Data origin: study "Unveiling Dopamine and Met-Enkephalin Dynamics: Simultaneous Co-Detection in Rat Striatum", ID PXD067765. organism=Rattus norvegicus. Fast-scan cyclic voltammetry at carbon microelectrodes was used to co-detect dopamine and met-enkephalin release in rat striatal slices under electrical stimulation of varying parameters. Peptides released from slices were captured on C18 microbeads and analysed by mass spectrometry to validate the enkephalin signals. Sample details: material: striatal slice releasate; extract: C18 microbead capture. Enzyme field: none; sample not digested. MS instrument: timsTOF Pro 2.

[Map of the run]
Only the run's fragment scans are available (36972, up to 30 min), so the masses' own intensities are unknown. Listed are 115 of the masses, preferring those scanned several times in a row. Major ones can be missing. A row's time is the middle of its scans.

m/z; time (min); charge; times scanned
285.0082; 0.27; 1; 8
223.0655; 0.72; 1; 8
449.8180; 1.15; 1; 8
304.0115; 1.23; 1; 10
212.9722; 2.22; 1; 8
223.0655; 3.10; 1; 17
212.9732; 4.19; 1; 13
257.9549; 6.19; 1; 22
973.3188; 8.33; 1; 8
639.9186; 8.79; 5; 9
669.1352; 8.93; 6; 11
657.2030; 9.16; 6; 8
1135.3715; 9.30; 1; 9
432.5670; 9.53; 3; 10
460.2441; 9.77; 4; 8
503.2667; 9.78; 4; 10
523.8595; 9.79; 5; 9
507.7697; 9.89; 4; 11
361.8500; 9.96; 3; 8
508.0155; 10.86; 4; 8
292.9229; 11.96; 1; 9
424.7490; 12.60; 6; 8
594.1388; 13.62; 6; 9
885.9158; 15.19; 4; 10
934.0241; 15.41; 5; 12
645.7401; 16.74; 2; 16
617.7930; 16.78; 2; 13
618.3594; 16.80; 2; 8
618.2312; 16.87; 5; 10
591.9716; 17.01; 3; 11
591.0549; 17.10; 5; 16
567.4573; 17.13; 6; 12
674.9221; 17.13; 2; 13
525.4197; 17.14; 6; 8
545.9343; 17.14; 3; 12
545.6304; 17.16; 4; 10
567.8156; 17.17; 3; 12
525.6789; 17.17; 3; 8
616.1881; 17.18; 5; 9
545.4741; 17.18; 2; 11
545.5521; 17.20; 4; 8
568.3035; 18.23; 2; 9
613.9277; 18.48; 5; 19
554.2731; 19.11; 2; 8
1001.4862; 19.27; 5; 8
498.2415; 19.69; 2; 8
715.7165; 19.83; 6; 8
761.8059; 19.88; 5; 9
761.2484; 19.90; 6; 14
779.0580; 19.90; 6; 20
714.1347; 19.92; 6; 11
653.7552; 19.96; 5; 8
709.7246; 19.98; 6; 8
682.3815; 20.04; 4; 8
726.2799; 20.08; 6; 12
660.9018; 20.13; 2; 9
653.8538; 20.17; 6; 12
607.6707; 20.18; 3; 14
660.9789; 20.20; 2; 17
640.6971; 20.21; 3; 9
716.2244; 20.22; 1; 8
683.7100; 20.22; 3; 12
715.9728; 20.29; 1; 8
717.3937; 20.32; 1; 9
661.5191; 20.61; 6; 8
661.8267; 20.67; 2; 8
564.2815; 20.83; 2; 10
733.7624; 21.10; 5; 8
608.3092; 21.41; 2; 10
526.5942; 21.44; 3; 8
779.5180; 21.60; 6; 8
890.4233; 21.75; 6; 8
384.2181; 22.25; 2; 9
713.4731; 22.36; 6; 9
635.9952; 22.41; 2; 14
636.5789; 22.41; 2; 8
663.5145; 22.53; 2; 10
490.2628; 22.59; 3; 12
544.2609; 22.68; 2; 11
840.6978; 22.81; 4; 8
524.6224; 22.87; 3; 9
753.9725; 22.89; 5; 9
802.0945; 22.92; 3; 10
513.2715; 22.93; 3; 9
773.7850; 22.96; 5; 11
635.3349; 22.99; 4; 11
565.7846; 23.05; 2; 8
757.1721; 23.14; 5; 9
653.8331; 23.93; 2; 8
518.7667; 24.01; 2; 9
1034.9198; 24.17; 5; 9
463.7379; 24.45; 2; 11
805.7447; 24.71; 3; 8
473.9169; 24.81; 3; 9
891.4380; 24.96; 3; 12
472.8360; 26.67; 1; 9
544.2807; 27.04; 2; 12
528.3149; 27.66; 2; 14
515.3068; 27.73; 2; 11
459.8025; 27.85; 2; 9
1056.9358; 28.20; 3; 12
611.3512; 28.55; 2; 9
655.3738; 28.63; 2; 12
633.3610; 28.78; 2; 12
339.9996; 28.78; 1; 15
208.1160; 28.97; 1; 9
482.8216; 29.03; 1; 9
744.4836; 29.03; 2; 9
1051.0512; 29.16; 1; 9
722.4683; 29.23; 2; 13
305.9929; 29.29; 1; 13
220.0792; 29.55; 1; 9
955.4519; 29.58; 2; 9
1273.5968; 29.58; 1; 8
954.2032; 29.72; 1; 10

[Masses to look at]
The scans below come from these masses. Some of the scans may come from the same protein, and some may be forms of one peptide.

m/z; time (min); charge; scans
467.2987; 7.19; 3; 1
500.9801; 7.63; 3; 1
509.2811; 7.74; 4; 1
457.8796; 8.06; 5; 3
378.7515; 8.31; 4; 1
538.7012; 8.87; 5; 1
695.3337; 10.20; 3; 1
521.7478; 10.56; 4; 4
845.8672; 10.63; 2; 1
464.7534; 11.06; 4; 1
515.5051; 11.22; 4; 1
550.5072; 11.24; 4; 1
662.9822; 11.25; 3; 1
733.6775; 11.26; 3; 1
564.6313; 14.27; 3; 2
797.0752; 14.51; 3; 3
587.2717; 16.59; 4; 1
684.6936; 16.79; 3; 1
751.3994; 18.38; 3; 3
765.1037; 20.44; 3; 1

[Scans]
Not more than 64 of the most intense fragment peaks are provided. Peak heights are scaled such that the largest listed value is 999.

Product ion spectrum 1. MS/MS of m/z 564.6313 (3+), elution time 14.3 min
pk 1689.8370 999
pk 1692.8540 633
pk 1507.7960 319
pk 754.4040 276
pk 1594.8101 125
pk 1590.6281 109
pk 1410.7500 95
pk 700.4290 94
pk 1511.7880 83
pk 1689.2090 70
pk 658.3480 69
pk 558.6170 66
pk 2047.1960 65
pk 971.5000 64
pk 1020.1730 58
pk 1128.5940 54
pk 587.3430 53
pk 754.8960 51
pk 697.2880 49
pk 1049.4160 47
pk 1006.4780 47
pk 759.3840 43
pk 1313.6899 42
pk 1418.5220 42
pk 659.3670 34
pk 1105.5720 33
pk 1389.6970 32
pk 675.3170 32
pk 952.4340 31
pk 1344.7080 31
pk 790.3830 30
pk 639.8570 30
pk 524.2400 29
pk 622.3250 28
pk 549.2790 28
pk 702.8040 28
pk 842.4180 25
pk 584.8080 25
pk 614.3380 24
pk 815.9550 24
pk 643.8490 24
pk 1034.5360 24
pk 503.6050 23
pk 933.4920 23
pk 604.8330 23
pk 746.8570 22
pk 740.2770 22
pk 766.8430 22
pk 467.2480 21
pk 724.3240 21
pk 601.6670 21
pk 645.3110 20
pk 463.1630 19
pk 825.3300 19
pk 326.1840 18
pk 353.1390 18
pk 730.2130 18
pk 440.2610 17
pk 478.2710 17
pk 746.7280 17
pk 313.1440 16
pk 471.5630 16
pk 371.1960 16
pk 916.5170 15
Peptide call: PSPPSPIEKTPLGERS (0.90)
Source protein: Microtubule-associated protein 1B (Map1b, P15205)
Assignments:
371.1960  y_7-H2O++
467.2480  b_9++
558.6170  parent-H2O+++
604.8330  y_11-H2O++
614.3380  b_12-NH3++
658.3480  y_6
754.4040  y_14++
754.8960  y_14++ M+1
759.3840  y_7
933.4920  b_9
1034.5360  b_10
1313.6899  y_12
1410.7500  y_13
1507.7960  y_14
1594.8101  y_15

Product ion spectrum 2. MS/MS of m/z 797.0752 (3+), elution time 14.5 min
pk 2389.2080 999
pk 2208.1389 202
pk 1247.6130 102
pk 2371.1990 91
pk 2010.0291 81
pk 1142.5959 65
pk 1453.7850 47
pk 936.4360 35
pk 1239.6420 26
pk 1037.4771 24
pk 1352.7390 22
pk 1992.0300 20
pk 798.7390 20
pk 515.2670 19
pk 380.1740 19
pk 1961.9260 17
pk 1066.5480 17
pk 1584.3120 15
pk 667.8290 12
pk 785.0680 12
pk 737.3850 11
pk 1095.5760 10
Peptide call: GEKLSPKSDISPLTPRESSPTY (0.90)
Source protein: Microtubule-associated protein 1B (Map1b, P15205)
Assignments:
380.1740  y_3
515.2670  b_5
667.8290  y_12++
936.4360  y_8
1037.4771  y_9
1095.5760  b_21-H2O++
1142.5959  b_11
1239.6420  b_12
1247.6130  y_11
1352.7390  b_13
1453.7850  b_14
1961.9260  y_18
1992.0300  b_19-H2O
2010.0291  b_19
2208.1389  b_21
2389.2080  parent

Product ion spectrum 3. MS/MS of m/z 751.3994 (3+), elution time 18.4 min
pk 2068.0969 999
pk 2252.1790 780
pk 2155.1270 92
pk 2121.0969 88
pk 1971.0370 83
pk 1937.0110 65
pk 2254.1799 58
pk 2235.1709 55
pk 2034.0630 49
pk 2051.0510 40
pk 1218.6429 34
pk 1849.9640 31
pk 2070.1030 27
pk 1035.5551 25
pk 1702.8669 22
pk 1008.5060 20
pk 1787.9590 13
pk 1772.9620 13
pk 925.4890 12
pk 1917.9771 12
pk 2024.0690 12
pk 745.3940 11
Compared with scan 1, the neutral mass is about 560.30 Da heavier. Shifted by that mass: scan 1's y_6 to 1218.6429 (y_11 here), y_13 to 1971.0370 (y_18 here), y_14 to 2068.0969 (y_19 here), y_15 to 2155.1270 (y_20 here).
Peptide call: PSPPSPIEKTPLGERSVNFSL (0.90)
Source protein: Microtubule-associated protein 1B (Map1b, P15205)
Assignments:
745.3940  parent-H2O+++
1008.5060  y_9
1218.6429  y_11
1772.9620  b_17
1971.0370  y_18
2034.0630  b_19
2051.0510  y_19-NH3
2068.0969  y_19
2121.0969  b_20
2155.1270  y_20
2252.1790  parent

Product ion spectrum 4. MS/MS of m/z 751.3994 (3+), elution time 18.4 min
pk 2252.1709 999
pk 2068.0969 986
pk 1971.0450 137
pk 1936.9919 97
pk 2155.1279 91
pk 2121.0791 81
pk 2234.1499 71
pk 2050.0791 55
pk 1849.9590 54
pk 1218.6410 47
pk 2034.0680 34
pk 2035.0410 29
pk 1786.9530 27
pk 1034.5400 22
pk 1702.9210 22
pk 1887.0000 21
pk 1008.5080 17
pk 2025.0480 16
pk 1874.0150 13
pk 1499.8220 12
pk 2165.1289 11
The same precursor as scan 3 and at about the same time. Shared peaks include scan 3's b_19, b_20, y_9, y_11, y_18, y_19 and y_20.
Peptide call: PSPPSPIEKTPLGERSVNFSL (0.99)
Source protein: Microtubule-associated protein 1B (Map1b, P15205)
Assignments:
1008.5080  y_9
1034.5400  b_10
1218.6410  y_11
1786.9530  y_16
1874.0150  y_17
1887.0000  b_18
1971.0450  y_18
2034.0680  b_19
2035.0410  b_19 M+1
2050.0791  y_19-H2O
2068.0969  y_19
2121.0791  b_20
2155.1279  y_20
2252.1709  parent

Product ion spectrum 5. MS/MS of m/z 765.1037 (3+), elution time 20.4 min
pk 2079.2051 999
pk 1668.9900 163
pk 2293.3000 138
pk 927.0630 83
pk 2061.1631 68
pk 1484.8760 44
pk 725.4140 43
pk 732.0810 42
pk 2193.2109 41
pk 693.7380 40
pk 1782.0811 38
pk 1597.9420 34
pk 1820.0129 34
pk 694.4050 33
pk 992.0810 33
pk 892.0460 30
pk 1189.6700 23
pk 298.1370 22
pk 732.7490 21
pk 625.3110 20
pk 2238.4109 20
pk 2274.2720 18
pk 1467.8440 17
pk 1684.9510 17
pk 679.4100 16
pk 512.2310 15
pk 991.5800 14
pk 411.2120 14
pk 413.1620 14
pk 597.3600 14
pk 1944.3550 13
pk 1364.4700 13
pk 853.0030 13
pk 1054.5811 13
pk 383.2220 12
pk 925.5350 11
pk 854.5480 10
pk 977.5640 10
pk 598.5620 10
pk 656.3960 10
Peptide call: VDPEALAIEQNLGKALKKDLK (0.90)
Source protein: Microtubule-associated protein 1B (Map1b, P15205)
Assignments:
298.1370  int. PEA
413.1620  int. DPEA
512.2310  b_5
625.3110  b_6
693.7380  y_19+++
732.0810  y_20+++
927.0630  y_17++
991.5800  y_18++
992.0810  y_18++ M+1
1467.8440  y_13-NH3
1484.8760  y_13
1597.9420  y_14
1668.9900  y_15
1782.0811  y_16
2061.1631  y_19-H2O
2079.2051  y_19
2293.3000  parent

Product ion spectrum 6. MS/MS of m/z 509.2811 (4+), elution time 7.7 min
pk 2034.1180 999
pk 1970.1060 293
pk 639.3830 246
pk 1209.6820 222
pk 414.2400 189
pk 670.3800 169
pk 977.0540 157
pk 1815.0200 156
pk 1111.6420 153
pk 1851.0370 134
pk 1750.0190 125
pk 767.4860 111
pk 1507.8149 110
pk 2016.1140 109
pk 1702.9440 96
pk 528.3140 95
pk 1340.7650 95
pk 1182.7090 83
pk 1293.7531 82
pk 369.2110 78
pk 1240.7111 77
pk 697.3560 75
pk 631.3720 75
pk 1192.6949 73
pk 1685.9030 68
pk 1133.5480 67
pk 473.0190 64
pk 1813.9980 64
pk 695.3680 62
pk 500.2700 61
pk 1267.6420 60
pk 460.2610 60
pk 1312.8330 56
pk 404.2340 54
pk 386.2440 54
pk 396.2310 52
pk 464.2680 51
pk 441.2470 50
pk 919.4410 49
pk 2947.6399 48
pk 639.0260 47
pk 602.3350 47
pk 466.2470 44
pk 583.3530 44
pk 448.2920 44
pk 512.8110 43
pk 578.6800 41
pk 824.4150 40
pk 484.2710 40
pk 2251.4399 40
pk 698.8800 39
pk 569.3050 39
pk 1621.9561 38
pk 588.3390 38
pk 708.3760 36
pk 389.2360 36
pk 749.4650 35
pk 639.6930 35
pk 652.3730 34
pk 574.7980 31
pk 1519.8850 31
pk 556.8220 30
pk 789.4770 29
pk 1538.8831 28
Peptide call: RVASPKKKESVEKAM(+15.99)KTT (0.99)
Source protein: Microtubule-associated protein 1B (Map1b, P15205)
Assignments:
386.2440  a_4
396.2310  b_4-H2O
404.2340  b_11+++
414.2400  b_4
448.2920  b_8++
512.8110  b_9++
631.3720  y_6-CH4SO
639.0260  b_17+++
639.3830  b_6
670.3800  b_12++
695.3680  y_6
749.4650  b_7-H2O
767.4860  b_7
824.4150  y_7
1111.6420  b_10
1192.6949  b_11-H2O
1267.6420  y_11
1538.8831  b_14
1685.9030  b_15
1750.0190  b_16-CH4SO
1813.9980  b_16
1851.0370  b_17-CH4SO
2034.1180  parent

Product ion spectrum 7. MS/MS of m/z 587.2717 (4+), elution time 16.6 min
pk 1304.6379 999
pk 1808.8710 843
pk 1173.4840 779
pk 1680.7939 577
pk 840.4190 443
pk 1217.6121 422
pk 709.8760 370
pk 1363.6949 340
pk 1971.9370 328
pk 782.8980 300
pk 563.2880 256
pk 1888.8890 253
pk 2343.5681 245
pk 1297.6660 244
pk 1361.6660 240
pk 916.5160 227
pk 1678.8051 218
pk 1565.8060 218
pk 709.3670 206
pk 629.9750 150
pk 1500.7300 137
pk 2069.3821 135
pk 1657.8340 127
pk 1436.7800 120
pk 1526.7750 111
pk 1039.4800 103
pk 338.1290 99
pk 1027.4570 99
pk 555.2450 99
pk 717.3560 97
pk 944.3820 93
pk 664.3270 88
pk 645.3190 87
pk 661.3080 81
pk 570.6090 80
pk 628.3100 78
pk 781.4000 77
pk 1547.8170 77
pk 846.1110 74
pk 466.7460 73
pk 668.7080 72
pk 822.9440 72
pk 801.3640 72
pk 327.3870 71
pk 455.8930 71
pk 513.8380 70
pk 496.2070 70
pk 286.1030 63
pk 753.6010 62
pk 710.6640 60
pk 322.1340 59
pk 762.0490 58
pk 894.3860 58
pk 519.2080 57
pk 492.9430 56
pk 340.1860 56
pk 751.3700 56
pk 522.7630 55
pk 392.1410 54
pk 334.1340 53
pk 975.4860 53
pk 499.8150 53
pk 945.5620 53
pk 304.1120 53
Peptide call: SESAYEDFLSADDKALGRRSE (0.99)
Source protein: Microtubule-associated protein 1B (Map1b, P15205)
Assignments:
286.1030  b_3-H2O
304.1120  b_3
322.1340  int. SAY
392.1410  int. EDF
709.3670  y_13++
710.6640  y_19+++
782.8980  y_14++
840.4190  y_15++
916.5160  y_8
1217.6121  y_11
1304.6379  y_12
1808.8710  y_16
1971.9370  y_17

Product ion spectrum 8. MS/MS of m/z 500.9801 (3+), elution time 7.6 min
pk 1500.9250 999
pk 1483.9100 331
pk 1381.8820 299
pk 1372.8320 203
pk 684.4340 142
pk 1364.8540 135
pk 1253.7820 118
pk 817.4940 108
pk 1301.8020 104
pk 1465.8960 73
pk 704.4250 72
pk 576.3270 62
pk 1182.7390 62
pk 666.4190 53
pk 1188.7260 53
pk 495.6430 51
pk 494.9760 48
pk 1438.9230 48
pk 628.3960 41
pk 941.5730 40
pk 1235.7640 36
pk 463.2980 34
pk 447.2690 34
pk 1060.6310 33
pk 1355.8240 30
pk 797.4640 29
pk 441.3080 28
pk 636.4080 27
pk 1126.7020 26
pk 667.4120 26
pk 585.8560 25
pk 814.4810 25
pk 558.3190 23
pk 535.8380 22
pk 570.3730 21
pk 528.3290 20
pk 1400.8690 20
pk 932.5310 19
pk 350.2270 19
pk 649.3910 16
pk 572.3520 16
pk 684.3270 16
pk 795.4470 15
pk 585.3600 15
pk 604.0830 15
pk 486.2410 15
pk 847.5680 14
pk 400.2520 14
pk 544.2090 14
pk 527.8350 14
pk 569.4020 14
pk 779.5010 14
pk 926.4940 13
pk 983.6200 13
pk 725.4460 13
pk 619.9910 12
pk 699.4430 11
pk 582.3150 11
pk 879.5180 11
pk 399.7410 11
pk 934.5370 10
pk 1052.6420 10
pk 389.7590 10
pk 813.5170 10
Peptide call: KALKKDLKEKAKT (0.99)
Source protein: Microtubule-associated protein 1B (Map1b, P15205)
Assignments:
400.2520  y_7-H2O++
441.3080  b_4
463.2980  b_8++
494.9760  parent-H2O+++
527.8350  b_9++
558.3190  y_5-H2O
569.4020  b_5
576.3270  y_5
585.8560  y_10-H2O++
666.4190  b_6-H2O
667.4120  b_6-NH3
684.4340  b_6
704.4250  y_6
779.5010  b_7-H2O
817.4940  y_7
932.5310  y_8
1060.6310  y_9
1182.7390  b_10
1188.7260  y_10
1235.7640  b_11-H2O
1253.7820  b_11
1301.8020  y_11
1355.8240  y_12-NH3
1364.8540  b_12-NH3
1372.8320  y_12
1381.8820  b_12
1500.9250  parent

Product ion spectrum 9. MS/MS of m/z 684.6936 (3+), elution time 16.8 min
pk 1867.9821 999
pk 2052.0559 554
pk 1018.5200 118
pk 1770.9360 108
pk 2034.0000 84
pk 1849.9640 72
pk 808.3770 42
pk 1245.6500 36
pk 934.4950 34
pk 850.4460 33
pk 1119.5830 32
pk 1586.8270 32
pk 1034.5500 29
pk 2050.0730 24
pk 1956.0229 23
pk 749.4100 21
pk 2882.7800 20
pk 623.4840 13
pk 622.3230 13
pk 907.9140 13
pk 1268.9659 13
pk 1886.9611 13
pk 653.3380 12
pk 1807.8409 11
Against scan 3, this peptide measures about 200.12 Da lighter. Moved by the same mass: scan 3's y_9 to 808.3770 (y_7 here), y_11 to 1018.5200 (y_9 here), y_18 to 1770.9360 (y_16 here), y_19 to 1867.9821 (y_17 here).
Peptide call: PSPPSPIEKTPLGERSVNF (0.90)
Source protein: Microtubule-associated protein 1B (Map1b, P15205)
Assignments:
622.3230  y_5
808.3770  y_7
934.4950  y_17++
1018.5200  y_9
1034.5500  b_10
1119.5830  y_10
1586.8270  b_15
1770.9360  y_16
1849.9640  y_17-H2O
1867.9821  y_17
1886.9611  b_18
2052.0559  parent

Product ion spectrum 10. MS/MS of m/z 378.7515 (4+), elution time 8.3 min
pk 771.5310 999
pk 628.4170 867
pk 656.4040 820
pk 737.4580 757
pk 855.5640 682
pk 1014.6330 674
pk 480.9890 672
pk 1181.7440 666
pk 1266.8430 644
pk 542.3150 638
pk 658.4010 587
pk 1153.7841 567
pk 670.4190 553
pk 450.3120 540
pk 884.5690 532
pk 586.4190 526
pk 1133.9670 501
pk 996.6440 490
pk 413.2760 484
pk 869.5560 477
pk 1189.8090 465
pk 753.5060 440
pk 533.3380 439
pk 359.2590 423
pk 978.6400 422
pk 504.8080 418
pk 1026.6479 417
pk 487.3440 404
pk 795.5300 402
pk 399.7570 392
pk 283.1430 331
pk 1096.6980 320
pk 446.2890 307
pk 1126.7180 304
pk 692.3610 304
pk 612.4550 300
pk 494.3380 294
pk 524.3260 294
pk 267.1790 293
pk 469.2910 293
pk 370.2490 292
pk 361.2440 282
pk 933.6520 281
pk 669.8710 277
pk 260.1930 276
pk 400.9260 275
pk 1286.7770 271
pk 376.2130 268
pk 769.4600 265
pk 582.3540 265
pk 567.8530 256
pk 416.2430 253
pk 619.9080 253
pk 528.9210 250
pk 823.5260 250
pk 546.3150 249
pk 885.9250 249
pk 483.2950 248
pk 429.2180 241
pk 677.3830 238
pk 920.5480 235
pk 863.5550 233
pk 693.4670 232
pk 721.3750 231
Peptide call: AGKLKDKGKVKVIK (0.99)
Source protein: Microtubule-associated protein 1B (Map1b, P15205)
Assignments:
260.1930  y_2
359.2590  y_3
370.2490  b_4
399.7570  b_8++
413.2760  int. KGKV
450.3120  y_8++
480.9890  y_13+++
487.3440  y_4
504.8080  b_10-NH3++
586.4190  y_5
619.9080  y_11-NH3++
628.4170  y_11++
771.5310  y_7
996.6440  y_9-H2O
1014.6330  y_9
1153.7841  b_11

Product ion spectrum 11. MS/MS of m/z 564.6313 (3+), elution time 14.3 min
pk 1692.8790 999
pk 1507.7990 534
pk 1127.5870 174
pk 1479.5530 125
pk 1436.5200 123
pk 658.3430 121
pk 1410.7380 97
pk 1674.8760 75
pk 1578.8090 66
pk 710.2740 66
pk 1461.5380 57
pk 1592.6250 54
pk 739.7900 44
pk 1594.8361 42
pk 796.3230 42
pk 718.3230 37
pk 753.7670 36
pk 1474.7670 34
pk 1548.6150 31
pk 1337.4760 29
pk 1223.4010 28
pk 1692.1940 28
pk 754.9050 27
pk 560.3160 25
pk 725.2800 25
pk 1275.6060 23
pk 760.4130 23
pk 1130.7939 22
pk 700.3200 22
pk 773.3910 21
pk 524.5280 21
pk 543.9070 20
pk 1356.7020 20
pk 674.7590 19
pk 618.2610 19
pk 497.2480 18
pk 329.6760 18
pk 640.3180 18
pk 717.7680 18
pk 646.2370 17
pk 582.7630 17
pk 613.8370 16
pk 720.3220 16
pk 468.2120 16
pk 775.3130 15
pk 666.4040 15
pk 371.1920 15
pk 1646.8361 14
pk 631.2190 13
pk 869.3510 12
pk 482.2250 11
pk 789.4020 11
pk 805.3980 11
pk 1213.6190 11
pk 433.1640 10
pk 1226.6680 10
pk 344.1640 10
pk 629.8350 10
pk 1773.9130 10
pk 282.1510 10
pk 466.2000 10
The same precursor as scan 1 and at about the same time. Shared peaks include scan 1's y_6, y_13, y_14 and y_15.
Peptide call: PSPPSPIEKTPLGERS (0.90)
Source protein: Microtubule-associated protein 1B (Map1b, P15205)
Assignments:
329.6760  y_6++
371.1920  y_7-H2O++
613.8370  y_11++
658.3430  y_6
789.4020  y_15-NH3++
805.3980  b_8
1226.6680  y_11
1410.7380  y_13
1507.7990  y_14
1594.8361  y_15

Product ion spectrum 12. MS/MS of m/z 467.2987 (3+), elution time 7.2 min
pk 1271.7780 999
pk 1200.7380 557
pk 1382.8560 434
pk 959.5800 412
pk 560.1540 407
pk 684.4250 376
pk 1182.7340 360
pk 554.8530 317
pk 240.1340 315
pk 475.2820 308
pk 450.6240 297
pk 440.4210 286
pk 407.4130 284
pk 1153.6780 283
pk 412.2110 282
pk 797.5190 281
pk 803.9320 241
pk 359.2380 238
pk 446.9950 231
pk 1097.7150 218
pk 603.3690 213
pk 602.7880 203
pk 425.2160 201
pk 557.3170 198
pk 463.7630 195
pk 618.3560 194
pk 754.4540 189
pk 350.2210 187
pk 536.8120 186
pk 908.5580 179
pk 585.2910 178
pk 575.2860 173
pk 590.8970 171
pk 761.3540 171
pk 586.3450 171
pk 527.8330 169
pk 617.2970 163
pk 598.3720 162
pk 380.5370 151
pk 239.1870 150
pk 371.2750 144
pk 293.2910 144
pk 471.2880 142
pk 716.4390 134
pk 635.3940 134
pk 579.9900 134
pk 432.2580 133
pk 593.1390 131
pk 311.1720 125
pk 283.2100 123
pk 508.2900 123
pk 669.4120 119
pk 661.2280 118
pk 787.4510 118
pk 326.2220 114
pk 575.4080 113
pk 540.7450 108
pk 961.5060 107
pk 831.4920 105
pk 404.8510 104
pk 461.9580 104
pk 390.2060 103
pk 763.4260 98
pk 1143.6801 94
Relative to scan 8, this peptide measures about 101.04 Da lighter. Recurring here: that scan's b_6, b_9++ and b_10. Shifted by that mass: scan 8's y_5 to 475.2820 (y_4 here), y_6 to 603.3690 (y_5 here), y_7 to 716.4390 (y_6 here), y_8 to 831.4920 (y_7 here), y_9 to 959.5800 (y_8 here).
Peptide call: KALKKDLKEKAK (0.95)
Source protein: Microtubule-associated protein 1B (Map1b, P15205)
Assignments:
350.2210  y_6-NH3++
471.2880  y_8-H2O++
475.2820  y_4
527.8330  b_9++
586.3450  y_5-NH3
603.3690  y_5
684.4250  b_6
716.4390  y_6
797.5190  b_7
831.4920  y_7
908.5580  b_8-NH3
959.5800  y_8
1182.7340  b_10
1200.7380  y_10
1271.7780  y_11

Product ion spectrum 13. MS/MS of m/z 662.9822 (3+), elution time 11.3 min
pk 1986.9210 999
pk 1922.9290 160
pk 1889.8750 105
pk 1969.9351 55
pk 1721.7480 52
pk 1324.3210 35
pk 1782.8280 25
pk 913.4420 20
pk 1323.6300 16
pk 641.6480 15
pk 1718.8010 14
Peptide call: PPAPM(+15.99)QDRSPSPRHPDVS (0.55); or something else (0.45)
Source protein: Microtubule-associated protein 1B (Map1b, P15205), if the peptide is right
Assignments:
641.6480  parent-CH4SO+++
1721.7480  y_15
1782.8280  b_16
1889.8750  y_17
1986.9210  parent

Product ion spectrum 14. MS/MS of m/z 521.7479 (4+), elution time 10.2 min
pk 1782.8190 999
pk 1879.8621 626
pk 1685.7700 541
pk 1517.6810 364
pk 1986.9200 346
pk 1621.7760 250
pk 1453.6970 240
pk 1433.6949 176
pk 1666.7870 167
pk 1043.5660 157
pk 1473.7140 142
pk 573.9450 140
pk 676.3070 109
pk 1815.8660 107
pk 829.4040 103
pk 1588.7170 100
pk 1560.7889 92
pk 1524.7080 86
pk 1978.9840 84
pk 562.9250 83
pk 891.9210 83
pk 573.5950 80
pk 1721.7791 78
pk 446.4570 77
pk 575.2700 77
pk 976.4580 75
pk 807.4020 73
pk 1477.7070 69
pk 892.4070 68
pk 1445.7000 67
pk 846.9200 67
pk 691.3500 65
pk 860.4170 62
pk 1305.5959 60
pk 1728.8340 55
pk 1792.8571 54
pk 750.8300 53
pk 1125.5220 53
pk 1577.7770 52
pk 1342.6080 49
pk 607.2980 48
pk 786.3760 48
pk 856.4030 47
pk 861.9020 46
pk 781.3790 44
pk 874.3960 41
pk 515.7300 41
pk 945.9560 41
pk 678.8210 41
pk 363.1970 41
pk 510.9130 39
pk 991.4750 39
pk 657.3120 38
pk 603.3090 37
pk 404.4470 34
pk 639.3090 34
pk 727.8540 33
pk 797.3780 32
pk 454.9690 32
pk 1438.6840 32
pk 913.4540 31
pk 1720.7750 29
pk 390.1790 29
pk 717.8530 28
Peptide call: PPPAPM(+15.99)QDRSPSPRHPDVS (0.98)
Source protein: Microtubule-associated protein 1B (Map1b, P15205)
Assignments:
363.1970  b_4
510.9130  b_14+++
607.2980  b_6
639.3090  b_12++
678.8210  b_13-H2O++
786.3760  b_8-CH4SO
807.4020  y_7
874.3960  b_16-NH3++
991.4750  y_9
1477.7070  y_13
1721.7791  y_15
1728.8340  y_16-CH4SO
1792.8571  y_16
1815.8660  b_17-CH4SO
1879.8621  b_17
1978.9840  b_18
1986.9200  y_18

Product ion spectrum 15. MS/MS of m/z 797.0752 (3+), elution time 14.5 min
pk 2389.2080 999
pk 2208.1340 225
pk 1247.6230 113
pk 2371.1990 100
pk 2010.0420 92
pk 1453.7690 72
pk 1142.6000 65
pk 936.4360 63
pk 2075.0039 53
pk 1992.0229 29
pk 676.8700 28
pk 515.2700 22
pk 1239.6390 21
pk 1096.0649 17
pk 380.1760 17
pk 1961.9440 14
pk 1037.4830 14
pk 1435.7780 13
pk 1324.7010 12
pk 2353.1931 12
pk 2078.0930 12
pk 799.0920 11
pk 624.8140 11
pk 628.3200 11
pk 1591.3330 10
Same precursor as scan 2 and at about the same time. The peaks in common include scan 2's b_14, b_19, b_21, y_3, y_8, y_9, y_11 and y_18.
Peptide call: GEKLSPKSDISPLTPRESSPTY (0.90)
Source protein: Microtubule-associated protein 1B (Map1b, P15205)
Assignments:
380.1760  y_3
515.2700  b_5
628.3200  int. PKSDIS
676.8700  b_13++
936.4360  y_8
1037.4830  y_9
1096.0649  b_21-NH3++
1142.6000  b_11
1239.6390  b_12
1247.6230  y_11
1435.7780  b_14-H2O
1453.7690  b_14
1961.9440  y_18
1992.0229  b_19-H2O
2010.0420  b_19
2075.0039  y_19
2208.1340  b_21
2389.2080  parent

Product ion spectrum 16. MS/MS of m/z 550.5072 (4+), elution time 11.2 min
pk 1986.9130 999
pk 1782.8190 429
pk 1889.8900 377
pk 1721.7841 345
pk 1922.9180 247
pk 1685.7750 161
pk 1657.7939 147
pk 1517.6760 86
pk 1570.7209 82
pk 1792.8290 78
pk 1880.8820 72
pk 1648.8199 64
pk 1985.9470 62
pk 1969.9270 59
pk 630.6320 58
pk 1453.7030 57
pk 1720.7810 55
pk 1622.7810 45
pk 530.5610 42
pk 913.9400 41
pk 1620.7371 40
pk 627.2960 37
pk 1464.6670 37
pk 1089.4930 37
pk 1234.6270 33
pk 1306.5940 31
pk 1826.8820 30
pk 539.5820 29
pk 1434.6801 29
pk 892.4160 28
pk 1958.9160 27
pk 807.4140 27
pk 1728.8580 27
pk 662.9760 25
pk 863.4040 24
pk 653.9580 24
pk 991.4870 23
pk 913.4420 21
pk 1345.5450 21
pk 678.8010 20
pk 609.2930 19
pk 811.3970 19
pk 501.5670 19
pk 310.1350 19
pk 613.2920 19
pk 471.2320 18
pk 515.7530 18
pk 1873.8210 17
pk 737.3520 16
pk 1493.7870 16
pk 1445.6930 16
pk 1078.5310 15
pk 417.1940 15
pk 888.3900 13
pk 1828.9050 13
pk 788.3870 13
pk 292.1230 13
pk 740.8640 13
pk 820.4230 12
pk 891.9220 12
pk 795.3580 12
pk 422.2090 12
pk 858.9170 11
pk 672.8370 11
Relative to scan 14, this peptide measures about 115.04 Da heavier. The peaks in common include that scan's y_7, y_9, y_15, y_16 and y_18.
Peptide call: DPPPAPM(+15.99)QDRSPSPRHPDVS (0.99)
Source protein: Microtubule-associated protein 1B (Map1b, P15205)
Assignments:
292.1230  b_3-H2O
310.1350  b_3
417.1940  y_4
609.2930  y_11-NH3++
627.2960  b_17+++
630.6320  y_17+++
662.9760  y_18+++
807.4140  y_7
888.3900  y_16-NH3++
891.9220  b_16++
991.4870  y_9
1078.5310  y_10
1234.6270  y_11
1657.7939  y_15-CH4SO
1721.7841  y_15
1782.8190  b_16
1792.8290  y_16
1889.8900  y_17
1922.9180  y_18-CH4SO
1969.9270  y_18-NH3
1986.9130  y_18

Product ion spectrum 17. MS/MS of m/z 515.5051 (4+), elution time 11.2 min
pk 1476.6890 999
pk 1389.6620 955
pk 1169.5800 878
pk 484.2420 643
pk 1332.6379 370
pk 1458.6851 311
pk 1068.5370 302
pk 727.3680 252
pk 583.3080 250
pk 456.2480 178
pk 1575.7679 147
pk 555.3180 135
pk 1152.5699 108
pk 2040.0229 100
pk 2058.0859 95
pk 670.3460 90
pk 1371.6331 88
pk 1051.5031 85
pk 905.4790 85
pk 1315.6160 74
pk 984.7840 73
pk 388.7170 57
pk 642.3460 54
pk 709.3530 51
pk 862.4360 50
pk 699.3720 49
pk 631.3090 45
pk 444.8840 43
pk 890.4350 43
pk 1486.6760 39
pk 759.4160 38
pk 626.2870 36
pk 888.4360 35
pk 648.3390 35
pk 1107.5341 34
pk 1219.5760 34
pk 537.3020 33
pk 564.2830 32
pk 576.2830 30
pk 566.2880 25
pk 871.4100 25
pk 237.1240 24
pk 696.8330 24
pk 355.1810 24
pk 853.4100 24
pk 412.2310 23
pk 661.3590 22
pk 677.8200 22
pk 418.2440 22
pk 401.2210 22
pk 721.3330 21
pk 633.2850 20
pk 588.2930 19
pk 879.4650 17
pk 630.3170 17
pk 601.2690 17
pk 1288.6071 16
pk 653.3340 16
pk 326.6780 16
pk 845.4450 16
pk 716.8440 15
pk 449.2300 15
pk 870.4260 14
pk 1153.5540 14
Peptide call: RTPEVSGYTYEKTERSR (0.99)
Source protein: Microtubule-associated protein 1B (Map1b, P15205)
Assignments:
326.6780  b_6-H2O++
355.1810  b_7-H2O++
388.7170  y_6++
401.2210  y_3-NH3
418.2440  y_3
444.8840  y_10+++
456.2480  a_4
484.2420  b_4
555.3180  a_5
566.2880  b_5-NH3
576.2830  y_9-H2O++
583.3080  b_5
630.3170  y_5-H2O
631.3090  y_5-NH3
633.2850  b_11-H2O++
642.3460  a_6
648.3390  y_5
653.3340  b_6-NH3
670.3460  b_6
699.3720  a_7
709.3530  b_7-H2O
727.3680  b_7
759.4160  y_6-NH3
862.4360  a_8
888.4360  y_7-NH3
890.4350  b_8
905.4790  y_7
1051.5031  y_8-NH3
1068.5370  y_8
1152.5699  y_9-NH3
1153.5540  y_9-NH3 M+1
1169.5800  y_9
1315.6160  y_10-NH3
1332.6379  y_10
1371.6331  y_11-H2O
1389.6620  y_11
1458.6851  y_12-H2O
1476.6890  y_12
1575.7679  y_13

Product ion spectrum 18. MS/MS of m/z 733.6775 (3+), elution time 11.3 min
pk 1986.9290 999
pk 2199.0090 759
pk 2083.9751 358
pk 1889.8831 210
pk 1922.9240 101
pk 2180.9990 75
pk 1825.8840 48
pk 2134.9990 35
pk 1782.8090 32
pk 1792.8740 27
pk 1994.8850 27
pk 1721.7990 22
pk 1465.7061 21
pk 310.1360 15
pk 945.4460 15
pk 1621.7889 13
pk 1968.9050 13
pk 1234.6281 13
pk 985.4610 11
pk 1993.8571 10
The same neutral mass as scan 16, at another charge and at about the same time. Recurring here: scan 16's b_3, b_16, y_11, y_15, y_17 and y_18.
Peptide call: DPPPAPM(+15.99)QDRSPSPRHPDVS (0.90)
Source protein: Microtubule-associated protein 1B (Map1b, P15205)
Assignments:
310.1360  b_3
945.4460  y_17++
985.4610  y_18-NH3++
1234.6281  y_11
1721.7990  y_15
1782.8090  b_16
1792.8740  y_16
1825.8840  y_17-CH4SO
1889.8831  y_17
1922.9240  y_18-CH4SO
1968.9050  y_18-H2O
1986.9290  y_18
1994.8850  b_18
2083.9751  y_19
2199.0090  parent

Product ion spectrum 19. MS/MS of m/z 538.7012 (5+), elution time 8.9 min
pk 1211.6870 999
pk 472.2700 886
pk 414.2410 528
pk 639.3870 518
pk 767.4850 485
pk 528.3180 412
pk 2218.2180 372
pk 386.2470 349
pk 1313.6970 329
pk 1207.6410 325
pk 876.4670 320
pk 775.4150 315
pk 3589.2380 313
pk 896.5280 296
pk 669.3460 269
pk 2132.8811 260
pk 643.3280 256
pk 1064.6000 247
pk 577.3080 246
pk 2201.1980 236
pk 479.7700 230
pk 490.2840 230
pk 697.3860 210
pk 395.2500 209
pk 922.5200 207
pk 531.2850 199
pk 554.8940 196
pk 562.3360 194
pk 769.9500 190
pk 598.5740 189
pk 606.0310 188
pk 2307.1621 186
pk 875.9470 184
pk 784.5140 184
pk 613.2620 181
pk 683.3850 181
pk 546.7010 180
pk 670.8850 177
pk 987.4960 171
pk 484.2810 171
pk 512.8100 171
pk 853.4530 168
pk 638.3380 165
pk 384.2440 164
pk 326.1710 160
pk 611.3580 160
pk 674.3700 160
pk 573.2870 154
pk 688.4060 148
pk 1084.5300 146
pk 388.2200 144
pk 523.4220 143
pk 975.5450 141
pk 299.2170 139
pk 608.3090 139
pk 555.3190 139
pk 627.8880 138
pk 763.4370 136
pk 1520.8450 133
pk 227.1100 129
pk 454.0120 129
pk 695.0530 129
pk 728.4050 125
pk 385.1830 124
Compared with scan 6, this peptide measures about 655.37 Da heavier. Shared peaks include scan 6's b_4, b_6, b_7 and b_9++.
Peptide call: RVASPKKKESVEKAM(+15.99)KTTTTPEVK (0.90)
Source protein: Microtubule-associated protein 1B (Map1b, P15205)
Assignments:
299.2170  a_3
326.1710  int. PEV
384.2440  b_7++
386.2470  a_4
388.2200  y_7++
414.2410  b_4
472.2700  y_4
512.8100  b_9++
555.3190  y_5-H2O
639.3870  b_6
674.3700  y_6
767.4850  b_7
769.9500  b_14++
775.4150  y_7
876.4670  y_8
1520.8450  b_14-H2O
2201.1980  b_20-NH3
2218.2180  b_20

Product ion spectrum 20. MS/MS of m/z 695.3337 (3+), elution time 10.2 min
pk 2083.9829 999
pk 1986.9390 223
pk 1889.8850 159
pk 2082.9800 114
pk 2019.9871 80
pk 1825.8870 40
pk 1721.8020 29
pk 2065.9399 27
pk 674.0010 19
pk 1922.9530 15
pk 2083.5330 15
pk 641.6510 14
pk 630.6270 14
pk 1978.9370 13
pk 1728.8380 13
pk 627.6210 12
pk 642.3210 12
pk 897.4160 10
Relative to scan 16, this peptide measures about 115.02 Da lighter. Shared peaks include that scan's y_15, y_17, y_17+++ and y_18.
Peptide call: PPPAPM(+15.99)QDRSPSPRHPDVS (0.60); or something else (0.40)
Source protein: Microtubule-associated protein 1B (Map1b, P15205), if the peptide is right
Assignments:
630.6270  y_17+++
674.0010  parent-CH4SO+++
1721.8020  y_15
1728.8380  y_16-CH4SO
1825.8870  y_17-CH4SO
1889.8850  y_17
1922.9530  y_18-CH4SO
1978.9370  b_18
1986.9390  y_18
2083.9829  parent

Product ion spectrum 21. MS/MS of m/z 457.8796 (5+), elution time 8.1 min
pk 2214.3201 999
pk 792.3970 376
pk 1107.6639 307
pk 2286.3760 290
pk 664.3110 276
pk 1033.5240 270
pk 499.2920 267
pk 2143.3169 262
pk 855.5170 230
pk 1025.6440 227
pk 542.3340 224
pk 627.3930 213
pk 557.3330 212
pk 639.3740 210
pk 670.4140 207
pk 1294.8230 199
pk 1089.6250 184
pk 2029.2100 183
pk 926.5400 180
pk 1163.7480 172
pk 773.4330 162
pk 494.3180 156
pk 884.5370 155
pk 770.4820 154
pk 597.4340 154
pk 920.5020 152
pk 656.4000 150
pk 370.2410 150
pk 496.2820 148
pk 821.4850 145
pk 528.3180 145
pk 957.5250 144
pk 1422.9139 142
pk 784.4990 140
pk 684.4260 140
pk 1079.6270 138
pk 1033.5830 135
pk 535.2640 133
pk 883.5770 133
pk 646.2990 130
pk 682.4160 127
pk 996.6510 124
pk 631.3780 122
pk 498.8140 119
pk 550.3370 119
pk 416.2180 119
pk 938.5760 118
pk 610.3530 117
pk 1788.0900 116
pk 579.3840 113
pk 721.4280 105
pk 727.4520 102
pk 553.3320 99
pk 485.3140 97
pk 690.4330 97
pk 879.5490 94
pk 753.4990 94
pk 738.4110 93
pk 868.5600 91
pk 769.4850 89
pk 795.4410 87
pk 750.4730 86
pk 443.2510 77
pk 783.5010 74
Peptide call: AGKLKDKGKVKVIKKEGKTTE (0.99)
Source protein: Microtubule-associated protein 1B (Map1b, P15205)
Assignments:
370.2410  b_4
443.2510  int. KKEG
535.2640  y_5
639.3740  y_17+++
646.2990  y_6-H2O
664.3110  y_6
792.3970  y_7
920.5020  y_8
926.5400  b_9
1025.6440  b_10
1033.5830  y_9
1107.6639  y_20++
1788.0900  y_16
2029.2100  y_18
2214.3201  y_20

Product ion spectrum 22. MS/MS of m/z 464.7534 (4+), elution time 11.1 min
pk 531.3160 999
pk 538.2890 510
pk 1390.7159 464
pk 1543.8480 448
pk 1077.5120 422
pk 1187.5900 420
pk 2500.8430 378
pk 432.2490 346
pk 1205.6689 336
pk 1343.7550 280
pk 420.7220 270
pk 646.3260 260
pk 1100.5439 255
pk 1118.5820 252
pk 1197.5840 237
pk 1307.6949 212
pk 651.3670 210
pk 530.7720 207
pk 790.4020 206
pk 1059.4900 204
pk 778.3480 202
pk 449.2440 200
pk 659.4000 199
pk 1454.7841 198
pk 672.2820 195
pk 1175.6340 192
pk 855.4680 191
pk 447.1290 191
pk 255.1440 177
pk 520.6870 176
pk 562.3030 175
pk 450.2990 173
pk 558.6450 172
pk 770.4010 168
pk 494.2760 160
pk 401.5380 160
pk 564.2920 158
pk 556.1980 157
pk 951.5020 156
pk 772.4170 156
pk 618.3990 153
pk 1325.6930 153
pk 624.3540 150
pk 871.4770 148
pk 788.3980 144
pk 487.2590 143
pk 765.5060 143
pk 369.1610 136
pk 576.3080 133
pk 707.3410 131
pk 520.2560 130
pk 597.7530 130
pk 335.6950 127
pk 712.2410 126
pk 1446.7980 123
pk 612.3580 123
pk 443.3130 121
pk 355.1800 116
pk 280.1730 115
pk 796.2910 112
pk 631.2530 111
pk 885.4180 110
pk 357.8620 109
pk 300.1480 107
Peptide call: SPKPGALKESSDKVSRVA (0.90)
Source protein: Microtubule-associated protein 1B (Map1b, P15205)
Assignments:
432.2490  y_4
449.2440  b_5-H2O
530.7720  y_10-NH3++
531.3160  y_5
538.2890  b_6
651.3670  b_7
659.4000  y_6
772.4170  y_15++
1059.4900  y_10-H2O
1077.5120  y_10
1187.5900  y_11-H2O
1197.5840  b_12
1205.6689  y_11
1307.6949  b_13-H2O
1325.6930  b_13
1446.7980  y_14
1543.8480  y_15

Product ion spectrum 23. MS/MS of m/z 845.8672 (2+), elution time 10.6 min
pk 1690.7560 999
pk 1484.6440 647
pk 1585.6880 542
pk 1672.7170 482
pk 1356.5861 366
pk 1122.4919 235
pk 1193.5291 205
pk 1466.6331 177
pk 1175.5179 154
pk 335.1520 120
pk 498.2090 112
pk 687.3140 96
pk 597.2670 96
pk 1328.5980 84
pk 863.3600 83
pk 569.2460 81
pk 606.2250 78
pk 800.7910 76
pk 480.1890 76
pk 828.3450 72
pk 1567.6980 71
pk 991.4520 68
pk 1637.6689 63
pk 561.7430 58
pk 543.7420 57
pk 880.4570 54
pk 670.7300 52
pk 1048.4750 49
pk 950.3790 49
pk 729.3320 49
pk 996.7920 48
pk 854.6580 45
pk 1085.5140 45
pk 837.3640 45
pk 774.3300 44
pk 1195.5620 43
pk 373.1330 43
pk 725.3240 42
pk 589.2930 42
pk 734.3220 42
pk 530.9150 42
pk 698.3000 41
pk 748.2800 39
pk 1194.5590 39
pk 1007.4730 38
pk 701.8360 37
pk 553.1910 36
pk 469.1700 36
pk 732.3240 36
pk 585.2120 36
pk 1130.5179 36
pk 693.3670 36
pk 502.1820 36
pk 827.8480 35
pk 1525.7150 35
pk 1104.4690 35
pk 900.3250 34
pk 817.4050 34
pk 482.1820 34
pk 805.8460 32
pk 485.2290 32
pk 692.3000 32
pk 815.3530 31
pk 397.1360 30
Peptide call: SDSTSGAKESTAAYQTS (0.99)
Source protein: Microtubule-associated protein 1B (Map1b, P15205)
Assignments:
335.1520  y_3
373.1330  b_4-H2O
480.1890  y_4-H2O
498.2090  y_4
561.7430  b_12++
569.2460  y_5
597.2670  b_13++
606.2250  b_7
692.3000  y_14-H2O++
734.3220  b_8
828.3450  y_8
837.3640  parent-NH3++
863.3600  b_9
950.3790  b_10
1085.5140  y_10
1104.4690  b_12-H2O
1122.4919  b_12
1175.5179  b_13-H2O
1193.5291  b_13
1195.5620  y_12-H2O
1328.5980  a_14
1356.5861  b_14
1466.6331  b_15-H2O
1484.6440  b_15
1567.6980  b_16-H2O
1585.6880  b_16

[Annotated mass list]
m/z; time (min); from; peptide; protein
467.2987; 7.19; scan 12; KALKKDLKEKAK; Map1b
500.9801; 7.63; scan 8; KALKKDLKEKAKT; Map1b
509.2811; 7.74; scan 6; RVASPKKKESVEKAM(+15.99)KTT; Map1b
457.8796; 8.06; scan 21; AGKLKDKGKVKVIKKEGKTTE; Map1b
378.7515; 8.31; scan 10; AGKLKDKGKVKVIK; Map1b
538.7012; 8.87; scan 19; RVASPKKKESVEKAM(+15.99)KTTTTPEVK; Map1b
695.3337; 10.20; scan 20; PPPAPM(+15.99)QDRSPSPRHPDVS (uncertain); Map1b, if the peptide is right
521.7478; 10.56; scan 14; PPPAPM(+15.99)QDRSPSPRHPDVS; Map1b
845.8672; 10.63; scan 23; SDSTSGAKESTAAYQTS; Map1b
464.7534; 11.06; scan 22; SPKPGALKESSDKVSRVA; Map1b
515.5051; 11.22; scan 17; RTPEVSGYTYEKTERSR; Map1b
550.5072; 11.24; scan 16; DPPPAPM(+15.99)QDRSPSPRHPDVS; Map1b
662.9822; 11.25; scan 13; PPAPM(+15.99)QDRSPSPRHPDVS (uncertain); Map1b, if the peptide is right
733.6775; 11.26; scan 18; DPPPAPM(+15.99)QDRSPSPRHPDVS; Map1b
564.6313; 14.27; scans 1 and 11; PSPPSPIEKTPLGERS; Map1b
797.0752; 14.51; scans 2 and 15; GEKLSPKSDISPLTPRESSPTY; Map1b
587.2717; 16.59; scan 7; SESAYEDFLSADDKALGRRSE; Map1b
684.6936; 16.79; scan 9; PSPPSPIEKTPLGERSVNF; Map1b
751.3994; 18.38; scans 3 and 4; PSPPSPIEKTPLGERSVNFSL; Map1b
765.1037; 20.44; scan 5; VDPEALAIEQNLGKALKKDLK; Map1b

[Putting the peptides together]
- Scans 1, 2, 3, 4, 5, 6, 7, 8, 9, 10, 11, 12, 14, 15, 16, 17, 18, 19, 21, 22 and 23: 17 peptides of Microtubule-associated protein 1B (Map1b, P15205). These scans cover residues 770-790, 1253-1273, 1399-1419, 1768-1789, 1794-1810, 1958-1974, 2192-2211, 2213-2238 and 2264-2302 of its 2461 residues. Scans 13 and 20 may belong here too.